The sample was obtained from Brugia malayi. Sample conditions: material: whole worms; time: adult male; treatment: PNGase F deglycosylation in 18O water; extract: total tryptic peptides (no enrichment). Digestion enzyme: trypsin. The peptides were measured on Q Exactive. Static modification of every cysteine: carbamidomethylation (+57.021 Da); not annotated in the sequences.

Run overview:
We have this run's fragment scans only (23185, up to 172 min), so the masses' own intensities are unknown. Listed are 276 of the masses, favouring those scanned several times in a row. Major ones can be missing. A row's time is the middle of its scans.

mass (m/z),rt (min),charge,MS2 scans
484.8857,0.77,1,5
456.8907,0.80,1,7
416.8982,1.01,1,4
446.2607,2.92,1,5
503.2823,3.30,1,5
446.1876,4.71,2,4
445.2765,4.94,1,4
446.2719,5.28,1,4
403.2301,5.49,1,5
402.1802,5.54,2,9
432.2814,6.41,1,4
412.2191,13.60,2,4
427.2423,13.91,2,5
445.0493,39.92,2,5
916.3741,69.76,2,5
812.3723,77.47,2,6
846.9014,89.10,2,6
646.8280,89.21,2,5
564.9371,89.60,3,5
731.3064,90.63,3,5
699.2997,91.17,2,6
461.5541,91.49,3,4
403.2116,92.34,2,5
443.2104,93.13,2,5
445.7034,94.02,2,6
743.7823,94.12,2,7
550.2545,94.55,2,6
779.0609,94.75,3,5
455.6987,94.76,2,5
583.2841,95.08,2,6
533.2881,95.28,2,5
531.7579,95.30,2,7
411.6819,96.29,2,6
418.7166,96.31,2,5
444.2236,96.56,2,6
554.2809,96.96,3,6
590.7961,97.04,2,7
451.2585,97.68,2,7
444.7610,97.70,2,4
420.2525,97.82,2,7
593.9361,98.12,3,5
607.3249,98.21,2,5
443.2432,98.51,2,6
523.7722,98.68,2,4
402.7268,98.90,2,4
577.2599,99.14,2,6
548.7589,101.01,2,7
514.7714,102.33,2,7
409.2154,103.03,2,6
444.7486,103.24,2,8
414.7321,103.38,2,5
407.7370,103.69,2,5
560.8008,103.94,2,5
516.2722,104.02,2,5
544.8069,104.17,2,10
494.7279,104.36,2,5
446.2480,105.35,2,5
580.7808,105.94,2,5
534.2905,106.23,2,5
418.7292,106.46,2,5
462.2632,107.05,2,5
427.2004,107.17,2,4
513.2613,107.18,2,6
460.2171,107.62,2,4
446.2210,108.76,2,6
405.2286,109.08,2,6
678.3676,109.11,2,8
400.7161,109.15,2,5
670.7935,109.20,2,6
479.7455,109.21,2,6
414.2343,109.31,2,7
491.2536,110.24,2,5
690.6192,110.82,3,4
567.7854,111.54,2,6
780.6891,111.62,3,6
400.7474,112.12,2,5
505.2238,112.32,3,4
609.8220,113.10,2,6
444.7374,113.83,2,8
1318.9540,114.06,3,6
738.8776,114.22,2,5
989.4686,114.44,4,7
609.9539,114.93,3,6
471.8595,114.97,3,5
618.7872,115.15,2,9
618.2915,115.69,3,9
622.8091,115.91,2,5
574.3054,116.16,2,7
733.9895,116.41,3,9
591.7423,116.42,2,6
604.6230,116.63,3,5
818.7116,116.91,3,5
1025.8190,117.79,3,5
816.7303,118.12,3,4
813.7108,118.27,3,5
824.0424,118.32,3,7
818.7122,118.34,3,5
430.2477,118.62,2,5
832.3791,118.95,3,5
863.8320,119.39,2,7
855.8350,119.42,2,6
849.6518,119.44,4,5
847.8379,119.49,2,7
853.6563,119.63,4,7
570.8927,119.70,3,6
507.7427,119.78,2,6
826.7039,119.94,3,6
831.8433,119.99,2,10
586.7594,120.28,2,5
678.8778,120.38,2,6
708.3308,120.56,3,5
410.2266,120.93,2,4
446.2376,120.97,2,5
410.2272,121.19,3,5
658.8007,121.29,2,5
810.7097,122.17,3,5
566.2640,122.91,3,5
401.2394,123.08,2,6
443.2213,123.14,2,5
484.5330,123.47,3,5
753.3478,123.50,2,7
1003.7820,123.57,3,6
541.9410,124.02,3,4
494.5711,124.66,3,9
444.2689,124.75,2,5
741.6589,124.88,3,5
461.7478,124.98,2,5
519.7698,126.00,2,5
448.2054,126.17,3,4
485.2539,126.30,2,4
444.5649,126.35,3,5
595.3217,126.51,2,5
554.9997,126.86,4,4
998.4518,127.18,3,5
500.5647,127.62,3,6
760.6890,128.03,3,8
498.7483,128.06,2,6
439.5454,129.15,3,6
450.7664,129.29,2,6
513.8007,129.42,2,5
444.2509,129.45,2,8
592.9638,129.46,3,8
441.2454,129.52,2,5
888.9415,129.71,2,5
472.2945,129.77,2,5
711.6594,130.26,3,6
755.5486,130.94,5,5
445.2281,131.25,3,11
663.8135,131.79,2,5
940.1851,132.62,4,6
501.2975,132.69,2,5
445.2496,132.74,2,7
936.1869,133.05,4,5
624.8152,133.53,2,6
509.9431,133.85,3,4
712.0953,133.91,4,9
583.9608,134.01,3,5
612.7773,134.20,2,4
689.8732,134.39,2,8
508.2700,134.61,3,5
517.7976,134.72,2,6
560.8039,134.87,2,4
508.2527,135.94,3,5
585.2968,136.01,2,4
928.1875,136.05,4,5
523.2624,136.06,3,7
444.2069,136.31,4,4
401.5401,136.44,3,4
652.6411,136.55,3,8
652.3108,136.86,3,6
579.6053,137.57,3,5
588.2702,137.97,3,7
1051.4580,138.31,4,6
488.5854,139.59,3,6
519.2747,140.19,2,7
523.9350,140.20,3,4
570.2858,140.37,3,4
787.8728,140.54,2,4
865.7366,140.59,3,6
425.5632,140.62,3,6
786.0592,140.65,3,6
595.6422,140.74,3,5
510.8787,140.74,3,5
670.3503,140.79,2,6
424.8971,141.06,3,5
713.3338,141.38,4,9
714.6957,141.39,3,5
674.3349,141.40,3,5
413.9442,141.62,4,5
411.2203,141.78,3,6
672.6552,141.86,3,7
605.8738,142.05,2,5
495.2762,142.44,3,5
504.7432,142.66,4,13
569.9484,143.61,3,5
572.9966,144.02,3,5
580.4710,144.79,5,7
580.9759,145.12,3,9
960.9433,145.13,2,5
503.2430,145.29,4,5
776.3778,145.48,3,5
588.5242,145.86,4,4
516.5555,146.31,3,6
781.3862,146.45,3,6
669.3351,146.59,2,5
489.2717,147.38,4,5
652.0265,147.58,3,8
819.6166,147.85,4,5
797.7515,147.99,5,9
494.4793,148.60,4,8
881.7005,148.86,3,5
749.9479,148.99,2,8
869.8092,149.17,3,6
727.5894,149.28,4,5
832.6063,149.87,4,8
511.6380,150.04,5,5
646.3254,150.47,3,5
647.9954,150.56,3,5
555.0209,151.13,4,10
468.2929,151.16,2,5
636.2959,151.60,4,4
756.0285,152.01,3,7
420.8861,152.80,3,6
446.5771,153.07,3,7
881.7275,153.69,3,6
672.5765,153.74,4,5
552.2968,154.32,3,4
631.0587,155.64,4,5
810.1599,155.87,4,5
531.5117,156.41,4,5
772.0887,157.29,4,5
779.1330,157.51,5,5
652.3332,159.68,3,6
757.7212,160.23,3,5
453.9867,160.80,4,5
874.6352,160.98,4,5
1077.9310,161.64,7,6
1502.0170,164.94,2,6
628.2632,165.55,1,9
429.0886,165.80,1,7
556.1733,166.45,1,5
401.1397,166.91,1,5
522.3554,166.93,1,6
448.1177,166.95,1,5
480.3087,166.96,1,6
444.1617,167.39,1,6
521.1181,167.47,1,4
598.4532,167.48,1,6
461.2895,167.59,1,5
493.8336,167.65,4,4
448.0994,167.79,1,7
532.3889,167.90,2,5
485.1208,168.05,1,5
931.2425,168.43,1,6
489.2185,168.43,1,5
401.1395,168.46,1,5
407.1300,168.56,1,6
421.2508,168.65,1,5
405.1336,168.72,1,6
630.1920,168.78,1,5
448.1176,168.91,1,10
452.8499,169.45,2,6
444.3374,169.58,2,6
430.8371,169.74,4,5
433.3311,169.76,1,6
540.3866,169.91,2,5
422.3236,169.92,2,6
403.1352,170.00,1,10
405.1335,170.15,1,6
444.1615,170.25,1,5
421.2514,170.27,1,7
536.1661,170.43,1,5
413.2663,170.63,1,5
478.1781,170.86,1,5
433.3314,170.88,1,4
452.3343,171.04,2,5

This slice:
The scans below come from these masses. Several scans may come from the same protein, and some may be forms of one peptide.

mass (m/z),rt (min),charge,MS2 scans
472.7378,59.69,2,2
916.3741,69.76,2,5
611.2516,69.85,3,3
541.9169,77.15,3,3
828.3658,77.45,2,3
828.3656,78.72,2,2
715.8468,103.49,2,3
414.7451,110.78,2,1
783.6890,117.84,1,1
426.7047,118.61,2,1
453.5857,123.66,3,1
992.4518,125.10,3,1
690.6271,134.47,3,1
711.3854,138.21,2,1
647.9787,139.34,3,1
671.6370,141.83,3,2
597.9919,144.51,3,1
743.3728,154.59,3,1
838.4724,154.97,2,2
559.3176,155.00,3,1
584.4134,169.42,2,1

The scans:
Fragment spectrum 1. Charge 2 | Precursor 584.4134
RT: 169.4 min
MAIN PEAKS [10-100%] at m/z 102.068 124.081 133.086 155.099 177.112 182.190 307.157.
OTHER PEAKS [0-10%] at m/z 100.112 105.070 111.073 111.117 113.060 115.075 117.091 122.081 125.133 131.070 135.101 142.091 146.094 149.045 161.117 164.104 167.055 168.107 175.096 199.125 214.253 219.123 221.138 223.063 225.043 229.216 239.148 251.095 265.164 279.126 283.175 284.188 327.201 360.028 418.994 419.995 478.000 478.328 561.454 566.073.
Putative IDs: none found

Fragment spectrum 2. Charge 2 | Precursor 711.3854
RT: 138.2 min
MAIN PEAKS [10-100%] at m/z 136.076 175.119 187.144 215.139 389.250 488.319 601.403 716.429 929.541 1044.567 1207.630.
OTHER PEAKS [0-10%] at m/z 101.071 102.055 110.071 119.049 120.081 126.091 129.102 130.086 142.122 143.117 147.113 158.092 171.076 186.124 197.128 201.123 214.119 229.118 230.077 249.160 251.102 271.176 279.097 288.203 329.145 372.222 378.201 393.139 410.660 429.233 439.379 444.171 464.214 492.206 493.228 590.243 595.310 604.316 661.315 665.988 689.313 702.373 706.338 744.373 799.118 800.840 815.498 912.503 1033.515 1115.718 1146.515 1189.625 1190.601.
Putative IDs:
1) TLYDNVDIVTIR - high
What each peak is: {"187.14": "a2", "136.08": "Imm-Y", "1207.63": "y10", "716.43": "y6", "215.14": "b2", "1044.57": "y9", "929.54": "y8", "601.40": "y5", "175.12": "y1", "488.32": "y4", "389.25": "y3", "815.50": "y7", "279.10": "int. YD", "604.32": "y10^2", "393.14": "int. YDN", "251.10": "int. YD-28", "201.12": "int. VT", "329.15": "int. DNV", "230.08": "int. DN", "288.20": "y2", "186.12": "int. NV-28", "378.20": "b3", "493.23": "b4", "271.18": "y2-17", "492.21": "int. YDNV", "444.17": "int. DNVD", "158.09": "y1-17", "197.13": "b2-18", "1190.60": "y10-17", "229.12": "int. DI", "702.37": "p-18^2", "590.24": "b5-17", "689.31": "b6-17", "214.12": "int. NV", "595.31": "y10-18^2", "372.22": "y3-17", "1189.63": "y10-18", "706.34": "b6", "429.23": "int. DIVT", "1033.52": "b9"}

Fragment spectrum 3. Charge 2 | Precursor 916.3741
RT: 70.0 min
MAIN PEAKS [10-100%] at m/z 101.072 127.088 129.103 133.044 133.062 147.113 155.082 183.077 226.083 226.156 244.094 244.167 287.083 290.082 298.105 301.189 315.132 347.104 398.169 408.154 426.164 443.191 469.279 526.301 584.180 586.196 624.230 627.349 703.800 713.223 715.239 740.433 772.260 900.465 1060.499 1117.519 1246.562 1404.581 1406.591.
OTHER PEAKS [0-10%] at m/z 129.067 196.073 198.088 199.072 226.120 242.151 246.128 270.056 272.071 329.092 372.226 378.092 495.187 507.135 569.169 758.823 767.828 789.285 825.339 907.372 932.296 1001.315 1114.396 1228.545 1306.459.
Putative IDs:
1) [Gln->pyro-Glu]-QADQCEGCCITGPAGPK - high
What each peak is: {"1117.52": "y11", "627.35": "y7", "526.30": "y6", "301.19": "y3", "1246.56": "y12", "426.16": "b4", "469.28": "y5", "298.11": "b3", "244.17": "y2", "900.47": "y9", "315.13": "int. ADQ", "586.20": "b5", "244.09": "int. DQ", "155.08": "a2", "740.43": "y8", "1406.59": "y13", "183.08": "b2", "1060.50": "y10", "133.04": "Imm-C(cam)", "703.80": "y13^2", "715.24": "b6", "398.17": "a4", "347.10": "int. CEG", "772.26": "b7", "226.16": "y2-18", "101.07": "Imm-Q", "290.08": "int. CE", "147.11": "y1", "129.10": "y1-18", "408.15": "b4-18", "932.30": "b8", "272.07": "int. CE-18", "129.07": "int. AG", "1306.46": "b11", "907.37": "p-18^2", "372.23": "y4", "1228.55": "y12-18", "329.09": "int. CEG-18", "507.14": "int. CEGC", "825.34": "y15^2", "226.12": "int. GPA", "767.83": "y14^2", "569.17": "b5-17", "758.82": "y14-18^2", "378.09": "int. GCC"}

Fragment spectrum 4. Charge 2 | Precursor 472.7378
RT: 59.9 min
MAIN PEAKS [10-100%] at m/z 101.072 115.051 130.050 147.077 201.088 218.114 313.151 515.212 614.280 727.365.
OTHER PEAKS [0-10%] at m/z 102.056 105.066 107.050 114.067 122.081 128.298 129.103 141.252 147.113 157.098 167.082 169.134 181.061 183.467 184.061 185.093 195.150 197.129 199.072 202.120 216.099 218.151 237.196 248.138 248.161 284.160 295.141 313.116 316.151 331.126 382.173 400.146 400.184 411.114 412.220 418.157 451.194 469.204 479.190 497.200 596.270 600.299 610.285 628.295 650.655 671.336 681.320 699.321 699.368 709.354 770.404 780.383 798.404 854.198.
Putative IDs:
1) VPSQSDLAQ - high
What each peak is: {"147.08": "y1", "130.05": "y1-17", "515.21": "int. PSQSD", "614.28": "b6", "101.07": "Imm-Q", "218.11": "y2", "727.37": "b7", "201.09": "y2-17", "313.15": "int. PSQ", "798.40": "b8", "295.14": "int. PSQ-18", "216.10": "int. SQ", "699.37": "a7", "169.13": "a2", "197.13": "b2", "185.09": "int. PS", "400.18": "int. PSQS", "628.30": "int. PSQSDL", "331.13": "int. QSD", "157.10": "int. PS-28", "412.22": "b4", "709.35": "b7-18", "770.40": "a8", "167.08": "int. PS-18", "780.38": "b8-18", "313.12": "int. QSD-18", "596.27": "b6-18", "316.15": "int. SDL", "418.16": "int. SQSD", "284.16": "b3"}

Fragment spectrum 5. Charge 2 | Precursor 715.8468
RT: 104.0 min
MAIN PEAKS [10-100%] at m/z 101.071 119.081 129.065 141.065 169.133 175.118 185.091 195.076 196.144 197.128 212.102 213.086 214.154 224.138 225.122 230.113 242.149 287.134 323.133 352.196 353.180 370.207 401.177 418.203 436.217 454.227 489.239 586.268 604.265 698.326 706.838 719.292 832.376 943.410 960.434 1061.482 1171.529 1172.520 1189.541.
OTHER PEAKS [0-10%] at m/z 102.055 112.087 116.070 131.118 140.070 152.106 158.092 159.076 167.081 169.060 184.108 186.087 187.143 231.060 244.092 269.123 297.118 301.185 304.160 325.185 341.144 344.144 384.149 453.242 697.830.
Putative IDs:
1) QLQTQLDDANER - high
What each peak is: {"101.07": "a1", "706.84": "p-18^2", "214.15": "a2", "489.24": "y4", "832.38": "y7", "1061.48": "y9", "719.29": "y6", "175.12": "y1", "604.27": "y5", "224.14": "b2-18", "353.18": "b3-17", "225.12": "b2-17", "242.15": "b2", "960.43": "y8", "1189.54": "y10", "212.10": "int. QT-18", "230.11": "int. QT", "943.41": "y8-17", "352.20": "b3-18", "370.21": "b3", "418.20": "y3", "454.23": "b4-17", "1172.52": "y10-17", "401.18": "y3-17", "287.13": "y2-17", "1171.53": "y10-18", "453.24": "b4-18", "158.09": "y1-17", "231.06": "int. DD", "304.16": "y2", "186.09": "int. AN", "244.09": "int. NE", "102.06": "Imm-E", "344.14": "int. LDD", "112.09": "Imm-R-17"}

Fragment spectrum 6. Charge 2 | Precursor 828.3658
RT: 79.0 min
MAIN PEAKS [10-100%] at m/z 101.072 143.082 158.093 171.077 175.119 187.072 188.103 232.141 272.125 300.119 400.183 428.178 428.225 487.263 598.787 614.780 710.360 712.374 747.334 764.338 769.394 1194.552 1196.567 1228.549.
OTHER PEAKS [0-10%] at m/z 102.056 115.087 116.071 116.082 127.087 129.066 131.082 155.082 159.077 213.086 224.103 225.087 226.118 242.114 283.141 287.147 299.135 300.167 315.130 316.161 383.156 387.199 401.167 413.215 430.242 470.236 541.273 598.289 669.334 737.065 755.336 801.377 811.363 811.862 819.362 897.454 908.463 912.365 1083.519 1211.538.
Putative IDs: no reliable match

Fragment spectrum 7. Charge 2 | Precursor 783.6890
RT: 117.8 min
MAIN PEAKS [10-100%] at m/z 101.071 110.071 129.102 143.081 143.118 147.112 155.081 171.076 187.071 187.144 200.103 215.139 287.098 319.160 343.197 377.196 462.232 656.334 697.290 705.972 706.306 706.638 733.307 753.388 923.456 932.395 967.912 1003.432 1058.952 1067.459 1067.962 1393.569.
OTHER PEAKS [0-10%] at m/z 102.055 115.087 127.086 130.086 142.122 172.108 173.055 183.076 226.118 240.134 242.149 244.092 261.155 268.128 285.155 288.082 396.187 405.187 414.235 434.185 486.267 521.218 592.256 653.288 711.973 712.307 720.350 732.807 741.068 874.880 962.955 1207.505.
Putative IDs: no confident match
Several fragments fit a peptide of similar m/z: TIQAADGNLAGEGDDAEKASDGDK [z=3] - y1 147.11, b2 215.14, y3 319.16, b3 343.20, b4 414.24, y4 434.19, y5 521.22, y6 592.26, y7 720.35, y12 1207.51, y14 1393.57

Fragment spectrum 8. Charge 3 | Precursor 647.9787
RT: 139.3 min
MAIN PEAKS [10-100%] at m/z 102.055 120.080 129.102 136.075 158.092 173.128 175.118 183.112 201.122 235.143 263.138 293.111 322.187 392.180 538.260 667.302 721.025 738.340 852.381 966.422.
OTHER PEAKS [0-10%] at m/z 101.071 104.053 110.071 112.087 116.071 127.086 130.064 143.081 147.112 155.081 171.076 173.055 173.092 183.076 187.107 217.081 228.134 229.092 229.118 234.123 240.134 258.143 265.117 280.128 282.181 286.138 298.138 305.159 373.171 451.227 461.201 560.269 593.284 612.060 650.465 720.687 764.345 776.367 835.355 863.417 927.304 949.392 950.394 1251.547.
Putative IDs:
1) VYEVSLGDLNNAESEFR - high
What each peak is: {"136.08": "Imm-Y", "235.14": "a2", "667.30": "y5", "538.26": "y4", "392.18": "b3", "263.14": "b2", "201.12": "int. SL", "322.19": "y2", "120.08": "Imm-F", "175.12": "y1", "173.13": "int. SL-28", "293.11": "int. YE", "738.34": "y6", "852.38": "y7", "966.42": "y8", "102.06": "Imm-E", "158.09": "y1-17", "183.11": "int. SL-18", "1251.55": "y11", "229.09": "int. NN", "228.13": "int. LN", "229.12": "int. EV", "373.17": "int. SLGD", "258.14": "int. SLG", "835.36": "y7-17", "863.42": "b8", "286.14": "int. LGD", "265.12": "int. YE-28", "112.09": "Imm-R-17", "950.39": "y8-17+i", "451.23": "y3", "240.13": "int. SLG-18", "305.16": "y2-17", "949.39": "y8-17", "560.27": "b5-18", "187.11": "int. VS", "173.06": "int. GD", "217.08": "int. ES"}

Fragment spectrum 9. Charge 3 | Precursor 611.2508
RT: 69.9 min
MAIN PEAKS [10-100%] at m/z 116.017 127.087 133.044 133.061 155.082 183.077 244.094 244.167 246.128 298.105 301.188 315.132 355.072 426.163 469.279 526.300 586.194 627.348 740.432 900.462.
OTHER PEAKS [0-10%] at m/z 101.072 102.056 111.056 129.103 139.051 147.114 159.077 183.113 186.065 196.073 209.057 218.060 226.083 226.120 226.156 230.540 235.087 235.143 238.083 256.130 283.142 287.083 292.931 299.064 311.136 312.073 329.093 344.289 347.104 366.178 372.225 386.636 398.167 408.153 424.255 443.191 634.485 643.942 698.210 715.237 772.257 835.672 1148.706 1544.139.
Same neutral mass as scan 3, at another charge and at about the same time. Shared peaks include that scan's y2, y3, y4, y5, y6, y7, y8 and y9.
Putative IDs:
1) [Gln->pyro-Glu]-QADQCEGCCITGPAGPK - high
What each peak is: {"627.35": "y7", "133.04": "Imm-C(cam)", "526.30": "y6", "301.19": "y3", "244.17": "y2", "469.28": "y5", "315.13": "int. ADQ", "298.11": "b3", "155.08": "a2", "426.16": "b4", "740.43": "y8", "183.08": "b2", "244.09": "int. DQ", "900.46": "y9", "586.19": "b5", "347.10": "int. CEG", "101.07": "Imm-Q", "772.26": "b7", "226.12": "int. GPA", "329.09": "int. CEG-18", "408.15": "b4-18", "129.10": "y1-18", "226.16": "y2-18", "147.11": "y1", "256.13": "int. TGP", "102.06": "Imm-E", "372.23": "y4", "235.14": "y5^2", "698.21": "b6-17", "218.06": "int. GC", "398.17": "a4", "715.24": "b6", "283.14": "int. GPAG", "159.08": "int. TG"}

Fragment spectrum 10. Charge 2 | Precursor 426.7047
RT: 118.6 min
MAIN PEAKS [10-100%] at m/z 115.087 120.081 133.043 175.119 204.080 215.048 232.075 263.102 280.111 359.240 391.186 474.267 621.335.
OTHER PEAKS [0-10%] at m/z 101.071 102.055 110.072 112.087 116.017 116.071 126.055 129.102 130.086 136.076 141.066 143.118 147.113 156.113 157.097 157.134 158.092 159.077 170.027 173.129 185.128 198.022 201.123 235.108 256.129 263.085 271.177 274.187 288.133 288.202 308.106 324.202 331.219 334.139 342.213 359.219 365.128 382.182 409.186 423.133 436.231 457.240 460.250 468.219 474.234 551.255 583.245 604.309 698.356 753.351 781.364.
Putative IDs:
1) ACFDAIR - high
What each peak is: {"621.34": "y5", "175.12": "y1", "474.27": "y4", "232.08": "b2", "359.24": "y3", "120.08": "Imm-F", "204.08": "a2", "391.19": "y6^2", "263.10": "int. FD", "133.04": "Imm-C(cam)", "280.11": "int. CF-28", "334.14": "int. FDA", "157.13": "int. AI-28", "158.09": "y1-17", "271.18": "y2-17", "781.36": "y6", "288.20": "y2", "342.21": "y3-17", "457.24": "y4-17", "235.11": "int. FD-28", "185.13": "int. AI", "308.11": "int. CF", "112.09": "Imm-R-17", "423.13": "int. CFD", "604.31": "y5-17", "382.18": "y6-18^2"}

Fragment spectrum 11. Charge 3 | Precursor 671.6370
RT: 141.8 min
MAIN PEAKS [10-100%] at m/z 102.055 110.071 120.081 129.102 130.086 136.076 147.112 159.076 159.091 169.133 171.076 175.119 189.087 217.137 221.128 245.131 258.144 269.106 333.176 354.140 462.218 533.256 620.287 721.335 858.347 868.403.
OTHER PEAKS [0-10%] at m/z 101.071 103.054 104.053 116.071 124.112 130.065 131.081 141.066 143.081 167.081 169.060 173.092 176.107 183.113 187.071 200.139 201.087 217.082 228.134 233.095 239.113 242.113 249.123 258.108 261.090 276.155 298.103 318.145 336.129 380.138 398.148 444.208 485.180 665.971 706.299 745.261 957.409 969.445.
Putative IDs:
1) LMEMHTDVSTFTSAEGEK - high
What each peak is: {"120.08": "Imm-F", "110.07": "Imm-H", "129.10": "y1-18", "147.11": "y1", "721.34": "y7", "333.18": "y3", "620.29": "y6", "102.06": "Imm-E", "217.14": "a2", "130.09": "y1-17", "269.11": "int. MH", "221.13": "int. TF-28", "245.13": "b2", "171.08": "int. ST-18", "858.35": "b7", "868.40": "y8", "159.08": "int. SA", "354.14": "int. HTD", "258.14": "y2-18", "462.22": "y4", "533.26": "y5", "189.09": "int. ST", "104.05": "Imm-M", "187.07": "int. EG", "217.08": "int. TD", "957.41": "b8", "398.15": "int. EMH", "239.11": "int. HT", "201.09": "int. AE", "380.14": "int. EMH-18", "969.45": "y9", "249.12": "int. TF", "233.10": "int. ME-28", "169.06": "int. EG-18", "173.09": "int. AE-28", "141.07": "int. SA-18", "261.09": "int. ME", "336.13": "int. HTD-18", "276.16": "y2", "131.08": "int. SA-28", "444.21": "y4-18", "485.18": "int. MHTD", "258.11": "int. AEG"}

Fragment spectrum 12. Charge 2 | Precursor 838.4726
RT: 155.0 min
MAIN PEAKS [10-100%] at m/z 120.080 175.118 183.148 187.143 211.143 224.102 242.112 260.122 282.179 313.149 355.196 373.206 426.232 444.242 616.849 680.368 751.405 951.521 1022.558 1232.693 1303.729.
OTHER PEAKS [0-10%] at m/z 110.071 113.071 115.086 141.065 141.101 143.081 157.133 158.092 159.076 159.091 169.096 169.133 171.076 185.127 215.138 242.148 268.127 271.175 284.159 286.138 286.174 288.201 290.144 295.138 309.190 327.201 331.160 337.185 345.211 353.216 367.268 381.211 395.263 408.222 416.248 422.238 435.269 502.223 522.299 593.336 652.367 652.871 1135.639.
Putative IDs:
1) ASTIAPLALSASASFIR - high
What each peak is: {"1232.69": "y12", "242.11": "b3-18", "282.18": "int. IAP", "1303.73": "y13", "183.15": "int. PL-28", "211.14": "int. PL", "951.52": "y9", "616.85": "y12^2", "175.12": "y1", "355.20": "b4-18", "1022.56": "y10", "444.24": "b5", "373.21": "b4", "426.23": "b5-18", "751.41": "y7", "120.08": "Imm-F", "187.14": "int. TI-28", "680.37": "y6", "260.12": "b3", "185.13": "int. IA", "215.14": "int. TI", "652.87": "y13^2+i", "345.21": "a4", "1135.64": "y11", "416.25": "a5", "159.08": "b2", "353.22": "int. APLA", "652.37": "y13^2", "522.30": "y4", "593.34": "y5", "169.10": "int. AP", "141.07": "b2-18", "158.09": "y1-17", "141.10": "int. AP-28", "286.17": "int. TIA", "395.26": "int. IAPL", "288.20": "y2", "435.27": "y3", "271.18": "y2-17", "157.13": "int. IA-28"}

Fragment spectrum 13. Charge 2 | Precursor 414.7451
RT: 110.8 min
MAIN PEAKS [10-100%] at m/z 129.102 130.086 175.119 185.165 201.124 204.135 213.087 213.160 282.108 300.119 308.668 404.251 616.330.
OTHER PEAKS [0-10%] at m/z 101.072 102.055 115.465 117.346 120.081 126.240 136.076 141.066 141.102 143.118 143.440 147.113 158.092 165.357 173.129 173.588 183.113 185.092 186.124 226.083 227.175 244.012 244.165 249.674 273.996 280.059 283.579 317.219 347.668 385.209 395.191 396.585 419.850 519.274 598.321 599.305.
Putative IDs:
1) LVPDSIGK - high
What each peak is: {"185.17": "a2", "616.33": "y6", "308.67": "y6^2", "300.12": "int. PDS", "213.09": "int. PD", "204.14": "y2", "213.16": "b2", "201.12": "int. SI", "404.25": "y4", "129.10": "y1-18", "130.09": "y1-17", "282.11": "int. PDS-18", "147.11": "y1", "185.09": "int. PD-28", "317.22": "y3", "173.13": "int. SI-28", "519.27": "y5", "598.32": "y6-18", "186.12": "y2-18", "599.31": "y6-17", "183.11": "int. SI-18"}

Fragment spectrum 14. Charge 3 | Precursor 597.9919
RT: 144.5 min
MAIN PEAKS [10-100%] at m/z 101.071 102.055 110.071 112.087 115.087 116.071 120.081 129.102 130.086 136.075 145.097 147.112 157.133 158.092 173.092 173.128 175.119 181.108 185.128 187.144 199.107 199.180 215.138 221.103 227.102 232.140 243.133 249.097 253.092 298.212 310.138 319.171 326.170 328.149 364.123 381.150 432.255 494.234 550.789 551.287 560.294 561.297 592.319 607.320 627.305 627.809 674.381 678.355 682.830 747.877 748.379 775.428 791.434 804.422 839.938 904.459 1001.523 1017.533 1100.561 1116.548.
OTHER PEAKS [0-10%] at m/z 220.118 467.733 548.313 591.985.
Putative IDs:
1) IAIIQHDPETLEISGR - high
What each peak is: {"110.07": "Imm-H", "185.13": "b2", "157.13": "a2", "561.30": "y5", "1001.52": "y9", "432.26": "y4", "253.09": "int. HD", "839.94": "y15^2", "319.17": "y3", "804.42": "y14^2", "775.43": "y7", "101.07": "Imm-Q", "674.38": "y6", "158.09": "y1-17", "175.12": "y1", "102.06": "Imm-E", "298.21": "b3", "215.14": "int. TL", "232.14": "y2", "748.38": "y13^2+i", "328.15": "int. PET", "187.14": "int. TL-28", "381.15": "int. QHD", "747.88": "y13^2", "1116.55": "y10", "227.10": "int. PE", "243.13": "int. LE", "199.11": "int. PE-28", "627.81": "y11^2+i", "791.43": "b7", "310.14": "int. PET-18", "682.83": "y12-17^2", "494.23": "int. IQHD", "592.32": "p-17^3", "560.29": "y15^3", "551.29": "b10-18^2+i", "1017.53": "b9", "627.31": "y11^2", "1100.56": "b10-18", "550.79": "b10-18^2", "112.09": "Imm-R-17", "591.99": "p-18^3"}

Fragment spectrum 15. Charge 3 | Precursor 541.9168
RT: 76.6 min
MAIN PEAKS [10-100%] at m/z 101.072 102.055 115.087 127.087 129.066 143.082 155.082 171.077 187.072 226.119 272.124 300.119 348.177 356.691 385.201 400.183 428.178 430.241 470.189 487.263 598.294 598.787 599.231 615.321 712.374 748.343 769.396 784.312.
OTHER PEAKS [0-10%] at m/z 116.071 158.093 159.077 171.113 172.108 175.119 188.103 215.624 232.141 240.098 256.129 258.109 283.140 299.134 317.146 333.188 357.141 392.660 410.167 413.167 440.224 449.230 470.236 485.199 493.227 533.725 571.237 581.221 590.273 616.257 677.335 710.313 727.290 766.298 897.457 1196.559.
Putative IDs:
1) GAP[Oxidation]GEP[Oxidation]GEQGPQGPTGR - low
What each peak is: {"300.12": "int. P[Oxidation]GE", "598.79": "y12^2", "487.26": "y5", "171.08": "int. P[Oxidation]G", "430.24": "y4", "769.40": "y8", "101.07": "a2", "356.69": "y7^2", "428.18": "b5", "712.37": "y7", "143.08": "int. P[Oxidation]G-28", "598.29": "y6-17", "599.23": "int. P[Oxidation]GEP[Oxidation]GE", "129.07": "b2", "615.32": "y6", "385.20": "y8^2", "127.09": "int. GP-28", "400.18": "a5", "155.08": "int. GP", "102.06": "Imm-E", "187.07": "int. GE", "748.34": "y15^2", "348.18": "y7-17^2", "226.12": "int. PQ", "470.19": "int. P[Oxidation]GEP[Oxidation]G", "175.12": "y1", "232.14": "y2", "283.14": "int. QGP", "215.62": "y4^2", "727.29": "b8", "590.27": "y12-17^2", "333.19": "y3", "897.46": "y9", "410.17": "b5-18", "357.14": "int. GEP[Oxidation]G", "158.09": "y1-17", "485.20": "int. P[Oxidation]GEQG", "449.23": "y9^2", "470.24": "y5-17", "440.22": "y9-18^2", "240.10": "int. EQ-18", "299.13": "b4", "256.13": "int. GPT", "413.17": "int. P[Oxidation]GEP[Oxidation]", "159.08": "int. TG", "1196.56": "y12", "258.11": "int. EQ"}

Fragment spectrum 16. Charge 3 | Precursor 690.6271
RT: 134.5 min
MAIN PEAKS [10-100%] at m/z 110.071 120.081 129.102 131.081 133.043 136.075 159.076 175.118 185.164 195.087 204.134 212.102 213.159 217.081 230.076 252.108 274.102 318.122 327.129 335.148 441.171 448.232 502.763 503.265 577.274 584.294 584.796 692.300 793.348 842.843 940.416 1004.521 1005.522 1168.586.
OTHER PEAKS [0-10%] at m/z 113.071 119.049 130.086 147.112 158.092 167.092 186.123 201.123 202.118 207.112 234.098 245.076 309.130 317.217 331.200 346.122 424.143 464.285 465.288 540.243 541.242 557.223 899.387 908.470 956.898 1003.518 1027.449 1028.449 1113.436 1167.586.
Putative IDs:
1) TGDLGGHGTCSSFTDEICR - high
What each peak is: {"120.08": "Imm-F", "110.07": "Imm-H", "274.10": "b3", "793.35": "y6", "692.30": "y5", "159.08": "b2", "577.27": "y4", "131.08": "a2", "175.12": "y1", "448.23": "y3", "133.04": "Imm-C(cam)", "318.12": "y2-17", "940.42": "y7", "335.15": "y2", "252.11": "int. GGH", "346.12": "int. TDE", "158.09": "y1-17", "1028.45": "y8+i", "1027.45": "y8", "309.13": "int. GGHG"}

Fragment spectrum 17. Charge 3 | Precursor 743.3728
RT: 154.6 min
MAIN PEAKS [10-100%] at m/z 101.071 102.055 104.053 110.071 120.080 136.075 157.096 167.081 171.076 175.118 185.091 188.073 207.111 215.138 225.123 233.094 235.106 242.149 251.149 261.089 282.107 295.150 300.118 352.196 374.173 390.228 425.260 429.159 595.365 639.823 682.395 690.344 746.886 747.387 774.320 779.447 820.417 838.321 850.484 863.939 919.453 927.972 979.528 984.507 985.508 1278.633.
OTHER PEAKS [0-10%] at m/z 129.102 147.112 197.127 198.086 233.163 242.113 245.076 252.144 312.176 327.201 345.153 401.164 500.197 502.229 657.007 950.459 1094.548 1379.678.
Putative IDs:
1) MEIQSFITPSDEAPSGILHR - high
What each peak is: {"779.45": "y7", "261.09": "b2", "110.07": "Imm-H", "233.09": "a2", "120.08": "Imm-F", "1278.63": "y12", "639.82": "y12^2", "175.12": "y1", "104.05": "Imm-M", "863.94": "y16^2", "390.23": "y7^2", "690.34": "y13^2", "242.15": "int. IQ", "300.12": "int. PSD", "215.14": "int. IT", "850.48": "y8", "682.40": "y6", "101.07": "Imm-Q", "747.39": "y14^2+i", "102.06": "Imm-E", "927.97": "y17^2", "919.45": "y17-17^2", "979.53": "y9", "820.42": "y15^2", "374.17": "b3", "235.11": "int. SF", "157.10": "int. PS-28", "595.37": "y5", "207.11": "int. SF-28", "429.16": "int. PSDE", "282.11": "int. PSD-18", "746.89": "y14^2", "251.15": "int. LH", "425.26": "y3", "167.08": "int. PS-18", "984.51": "y18^2", "185.09": "int. PS", "295.15": "y2-17", "500.20": "int. PSDEA", "1379.68": "y13", "197.13": "int. IT-18", "1094.55": "y10", "950.46": "b8", "242.11": "int. PSG", "245.08": "int. DE", "312.18": "y2", "401.16": "int. TPSD", "502.23": "b4"}

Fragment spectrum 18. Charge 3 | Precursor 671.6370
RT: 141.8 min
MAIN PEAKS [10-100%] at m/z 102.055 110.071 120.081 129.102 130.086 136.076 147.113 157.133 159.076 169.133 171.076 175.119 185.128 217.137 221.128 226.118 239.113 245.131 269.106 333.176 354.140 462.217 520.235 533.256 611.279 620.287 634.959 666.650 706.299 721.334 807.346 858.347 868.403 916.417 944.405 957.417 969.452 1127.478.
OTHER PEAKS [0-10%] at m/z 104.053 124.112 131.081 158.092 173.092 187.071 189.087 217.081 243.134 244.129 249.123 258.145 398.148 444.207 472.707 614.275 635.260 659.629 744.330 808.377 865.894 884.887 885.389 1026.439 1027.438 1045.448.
The same precursor as scan 11 and at about the same time. The peaks in common include scan 11's y1, y3, y4, y5, y6, y7, y8 and y9.
Putative IDs:
1) LMEMHTDVSTFTSAEGEK - high
What each peak is: {"110.07": "Imm-H", "120.08": "Imm-F", "129.10": "y1-18", "721.33": "y7", "620.29": "y6", "217.14": "a2", "868.40": "y8", "333.18": "y3", "147.11": "y1", "102.06": "Imm-E", "520.24": "y10-17^2", "533.26": "y5", "221.13": "int. TF-28", "130.09": "y1-17", "171.08": "int. ST-18", "858.35": "b7", "245.13": "b2", "957.42": "b8", "239.11": "int. HT", "1127.48": "b10-18", "354.14": "int. HTD", "269.11": "int. MH", "159.08": "int. SA", "969.45": "y9", "462.22": "y4", "885.39": "y16^2+i", "258.15": "y2-18", "249.12": "int. TF", "1027.44": "b9-18+i", "444.21": "y4-18", "187.07": "int. EG", "189.09": "int. ST", "217.08": "int. TD", "1026.44": "b9-18", "398.15": "int. EMH", "104.05": "Imm-M", "131.08": "int. SA-28", "884.89": "y16^2"}

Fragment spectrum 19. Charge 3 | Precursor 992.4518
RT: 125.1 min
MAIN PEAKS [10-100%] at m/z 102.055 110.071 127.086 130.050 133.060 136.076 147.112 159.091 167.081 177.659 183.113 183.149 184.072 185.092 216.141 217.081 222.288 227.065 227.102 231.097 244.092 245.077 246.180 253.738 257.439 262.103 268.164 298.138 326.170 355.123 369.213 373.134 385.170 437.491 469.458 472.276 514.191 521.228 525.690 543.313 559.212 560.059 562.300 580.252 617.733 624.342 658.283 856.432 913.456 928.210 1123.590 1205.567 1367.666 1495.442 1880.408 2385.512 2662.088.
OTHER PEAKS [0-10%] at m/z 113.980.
Putative IDs:
1) [Acetyl]-SDQWVTEANDVTGYDEPLGPSEAPEVK - high
What each peak is: {"244.09": "int. DQ", "373.13": "b3", "559.21": "b4", "472.28": "y4", "227.07": "b2-18", "913.46": "y9", "227.10": "int. EP", "1123.59": "y11", "136.08": "Imm-Y", "147.11": "y1", "246.18": "y2", "856.43": "y8", "245.08": "b2", "658.28": "b5", "326.17": "int. PEV", "159.09": "Imm-W", "562.30": "y11^2", "231.10": "int. TE", "268.16": "int. PLG", "385.17": "int. PSEA", "185.09": "int. PS", "543.31": "y5", "1367.67": "y13", "298.14": "int. EAP", "130.05": "b1", "217.08": "a2", "102.06": "a1", "167.08": "int. PS-18", "355.12": "b3-18"}

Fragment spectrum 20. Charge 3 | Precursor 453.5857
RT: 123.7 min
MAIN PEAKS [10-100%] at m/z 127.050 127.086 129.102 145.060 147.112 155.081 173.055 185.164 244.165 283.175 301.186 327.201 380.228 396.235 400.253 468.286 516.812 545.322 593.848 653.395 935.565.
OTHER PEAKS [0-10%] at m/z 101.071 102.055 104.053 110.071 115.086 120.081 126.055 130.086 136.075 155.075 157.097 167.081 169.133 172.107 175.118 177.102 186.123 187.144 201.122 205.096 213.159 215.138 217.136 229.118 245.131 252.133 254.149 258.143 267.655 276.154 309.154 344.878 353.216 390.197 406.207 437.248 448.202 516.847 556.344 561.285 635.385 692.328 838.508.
Putative IDs:
1) GDPGPPGKPGVVGPK - high
What each peak is: {"396.24": "y13^3", "129.10": "y1-18", "653.40": "y7", "516.81": "y11^2", "593.85": "y13^2", "935.57": "y10", "545.32": "y12^2", "327.20": "y7^2", "468.29": "y10^2", "301.19": "y3", "173.06": "b2", "283.18": "y3-18", "380.23": "int. PPGK", "147.11": "y1", "400.25": "y4", "244.17": "y2", "145.06": "a2", "254.15": "int. PGV", "252.13": "int. PGP", "130.09": "y1-17", "406.21": "int. PGPPG", "556.34": "y6", "838.51": "y9", "309.15": "int. GPPG", "437.25": "int. PGKPG", "353.22": "int. PGVV"}

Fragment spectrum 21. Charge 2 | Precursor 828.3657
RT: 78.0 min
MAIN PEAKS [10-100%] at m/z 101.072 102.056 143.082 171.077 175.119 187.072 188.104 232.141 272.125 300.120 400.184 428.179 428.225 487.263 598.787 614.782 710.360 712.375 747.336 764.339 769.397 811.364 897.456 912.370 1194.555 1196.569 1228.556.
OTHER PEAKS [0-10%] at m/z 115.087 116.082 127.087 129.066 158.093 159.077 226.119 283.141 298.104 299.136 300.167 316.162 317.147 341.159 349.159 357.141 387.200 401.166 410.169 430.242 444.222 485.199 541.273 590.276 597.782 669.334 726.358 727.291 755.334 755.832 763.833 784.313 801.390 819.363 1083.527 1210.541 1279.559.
Putative IDs: unidentified

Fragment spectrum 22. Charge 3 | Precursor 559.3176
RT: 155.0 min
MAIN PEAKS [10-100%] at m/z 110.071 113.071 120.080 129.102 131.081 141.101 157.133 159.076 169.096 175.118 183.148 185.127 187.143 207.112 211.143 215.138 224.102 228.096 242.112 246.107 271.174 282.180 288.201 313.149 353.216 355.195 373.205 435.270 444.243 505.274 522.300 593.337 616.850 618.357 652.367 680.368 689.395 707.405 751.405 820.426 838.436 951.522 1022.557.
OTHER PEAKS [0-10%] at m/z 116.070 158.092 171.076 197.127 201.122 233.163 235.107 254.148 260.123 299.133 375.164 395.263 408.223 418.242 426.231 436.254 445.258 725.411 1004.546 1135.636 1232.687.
Same neutral mass as scan 12, in a different charge state and at about the same time. Shared peaks include that scan's y6, y7, y9, y10, y11, y12, y12^2 and y13^2.
Putative IDs:
1) ASTIAPLALSASASFIR - high
What each peak is: {"680.37": "y6", "838.44": "y8", "282.18": "int. IAP", "751.41": "y7", "522.30": "y4", "183.15": "int. PL-28", "131.08": "a2", "159.08": "b2", "211.14": "int. PL", "593.34": "y5", "120.08": "Imm-F", "175.12": "y1", "242.11": "b3-18", "951.52": "y9", "187.14": "int. TI-28", "616.85": "y12^2", "353.22": "int. APLA", "355.20": "b4-18", "1022.56": "y10", "271.17": "y2-17", "169.10": "int. AP", "215.14": "int. TI", "435.27": "y3", "185.13": "int. IA", "228.10": "int. SAS-18", "373.21": "b4", "141.10": "int. AP-28", "246.11": "int. SAS", "652.37": "y13^2", "288.20": "y2", "820.43": "y8-18", "707.41": "b8-18", "207.11": "int. SF-28", "505.27": "y4-17", "157.13": "int. IA-28", "444.24": "b5", "158.09": "y1-17", "197.13": "int. TI-18", "235.11": "int. SF", "725.41": "b8", "1135.64": "y11", "1004.55": "y10-18", "201.12": "int. LS", "418.24": "y3-17", "1232.69": "y12", "395.26": "int. IAPL", "426.23": "b5-18", "260.12": "b3"}

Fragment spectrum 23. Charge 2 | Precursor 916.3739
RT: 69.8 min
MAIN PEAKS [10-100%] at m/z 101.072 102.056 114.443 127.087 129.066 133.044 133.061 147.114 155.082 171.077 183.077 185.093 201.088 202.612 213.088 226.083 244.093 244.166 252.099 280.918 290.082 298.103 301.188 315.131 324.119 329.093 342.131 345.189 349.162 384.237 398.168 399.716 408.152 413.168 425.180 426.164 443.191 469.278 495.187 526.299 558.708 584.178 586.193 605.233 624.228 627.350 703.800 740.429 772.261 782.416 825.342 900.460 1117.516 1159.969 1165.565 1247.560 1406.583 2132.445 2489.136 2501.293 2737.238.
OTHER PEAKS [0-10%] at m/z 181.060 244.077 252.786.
The same precursor as scan 3 and at about the same time. Shared peaks include that scan's y6, y7, y8, y9, y11, y13, y13^2 and y15^2.
Putative IDs:
1) [Gln->pyro-Glu]-QADQCEGCCITGPAGPK - high
What each peak is: {"301.19": "y3", "1117.52": "y11", "627.35": "y7", "526.30": "y6", "426.16": "b4", "469.28": "y5", "298.10": "b3", "244.09": "int. DQ", "315.13": "int. ADQ", "900.46": "y9", "155.08": "a2", "586.19": "b5", "740.43": "y8", "244.17": "y2", "183.08": "b2", "133.04": "Imm-C(cam)", "772.26": "b7", "101.07": "Imm-Q", "1406.58": "y13", "290.08": "int. CE", "398.17": "a4", "825.34": "y15^2", "703.80": "y13^2", "147.11": "y1", "408.15": "b4-18", "129.07": "int. AG", "102.06": "Imm-E"}

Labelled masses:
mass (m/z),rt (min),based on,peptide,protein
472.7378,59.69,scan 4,VPSQSDLAQ,Bma-myo-3
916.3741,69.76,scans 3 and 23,[Gln->pyro-Glu]-QADQCEGCCITGPAGPK,Bm4605 (A0A0K0JFE2)
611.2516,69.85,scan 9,[Gln->pyro-Glu]-QADQCEGCCITGPAGPK,Bm4605 (A0A0K0JFE2)
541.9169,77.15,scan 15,GAP[Oxidation]GEP[Oxidation]GEQGPQGPTGR (uncertain),"Bm4605 (A0A0K0JFE2), if the peptide is right"
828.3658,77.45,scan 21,unlabelled,-
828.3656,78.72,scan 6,unlabelled,-
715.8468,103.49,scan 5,QLQTQLDDANER,Bma-myo-3
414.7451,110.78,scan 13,LVPDSIGK,Bma-rps-1
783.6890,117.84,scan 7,unlabelled,-
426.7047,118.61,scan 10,ACFDAIR,bma-idha-1
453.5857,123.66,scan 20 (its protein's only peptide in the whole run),GDPGPPGKPGVVGPK,Bm9031 (A0A0J9XP86) (rests on one peptide)
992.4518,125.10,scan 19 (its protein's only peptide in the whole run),[Acetyl]-SDQWVTEANDVTGYDEPLGPSEAPEVK,bma-rps-5 (rests on one peptide)
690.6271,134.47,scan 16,TGDLGGHGTCSSFTDEICR,bma-idha-1
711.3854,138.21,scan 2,TLYDNVDIVTIR,bma-idha-1
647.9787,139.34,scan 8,VYEVSLGDLNNAESEFR,Bma-rps-1
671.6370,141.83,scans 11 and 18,LMEMHTDVSTFTSAEGEK,Bma-rps-1
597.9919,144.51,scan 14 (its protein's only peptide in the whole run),IAIIQHDPETLEISGR,Uncharacterized protein (A0A4E9EQ00) (rests on one peptide)
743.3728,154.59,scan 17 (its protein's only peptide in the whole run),MEIQSFITPSDEAPSGILHR,bma-rhi-1 (rests on one peptide)
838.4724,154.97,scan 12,ASTIAPLALSASASFIR,Bma-myo-3
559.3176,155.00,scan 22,ASTIAPLALSASASFIR,Bma-myo-3
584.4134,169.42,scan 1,unlabelled,-

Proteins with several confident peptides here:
- Scans 2, 10 and 16: 3 peptides of Isocitrate dehydrogenase [NAD] subunit, mitochondrial (bma-idha-1, A0A0K0IYX3). These scans cover residues 129-140, 323-329 and 335-353 of its 359 residues.
- Scans 4, 5, 12 and 22: 3 peptides of BMA-MYO-3 (Bma-myo-3, A0A1P6BIP7). These scans cover residues 1912-1923 and 1940-1965 of its 1965 residues.
- Scans 8, 11, 13 and 18: 3 peptides of Small ribosomal subunit protein eS1 (Bma-rps-1, A8PJ38). These scans cover residues 63-79, 185-192 and 225-242 of its 257 residues.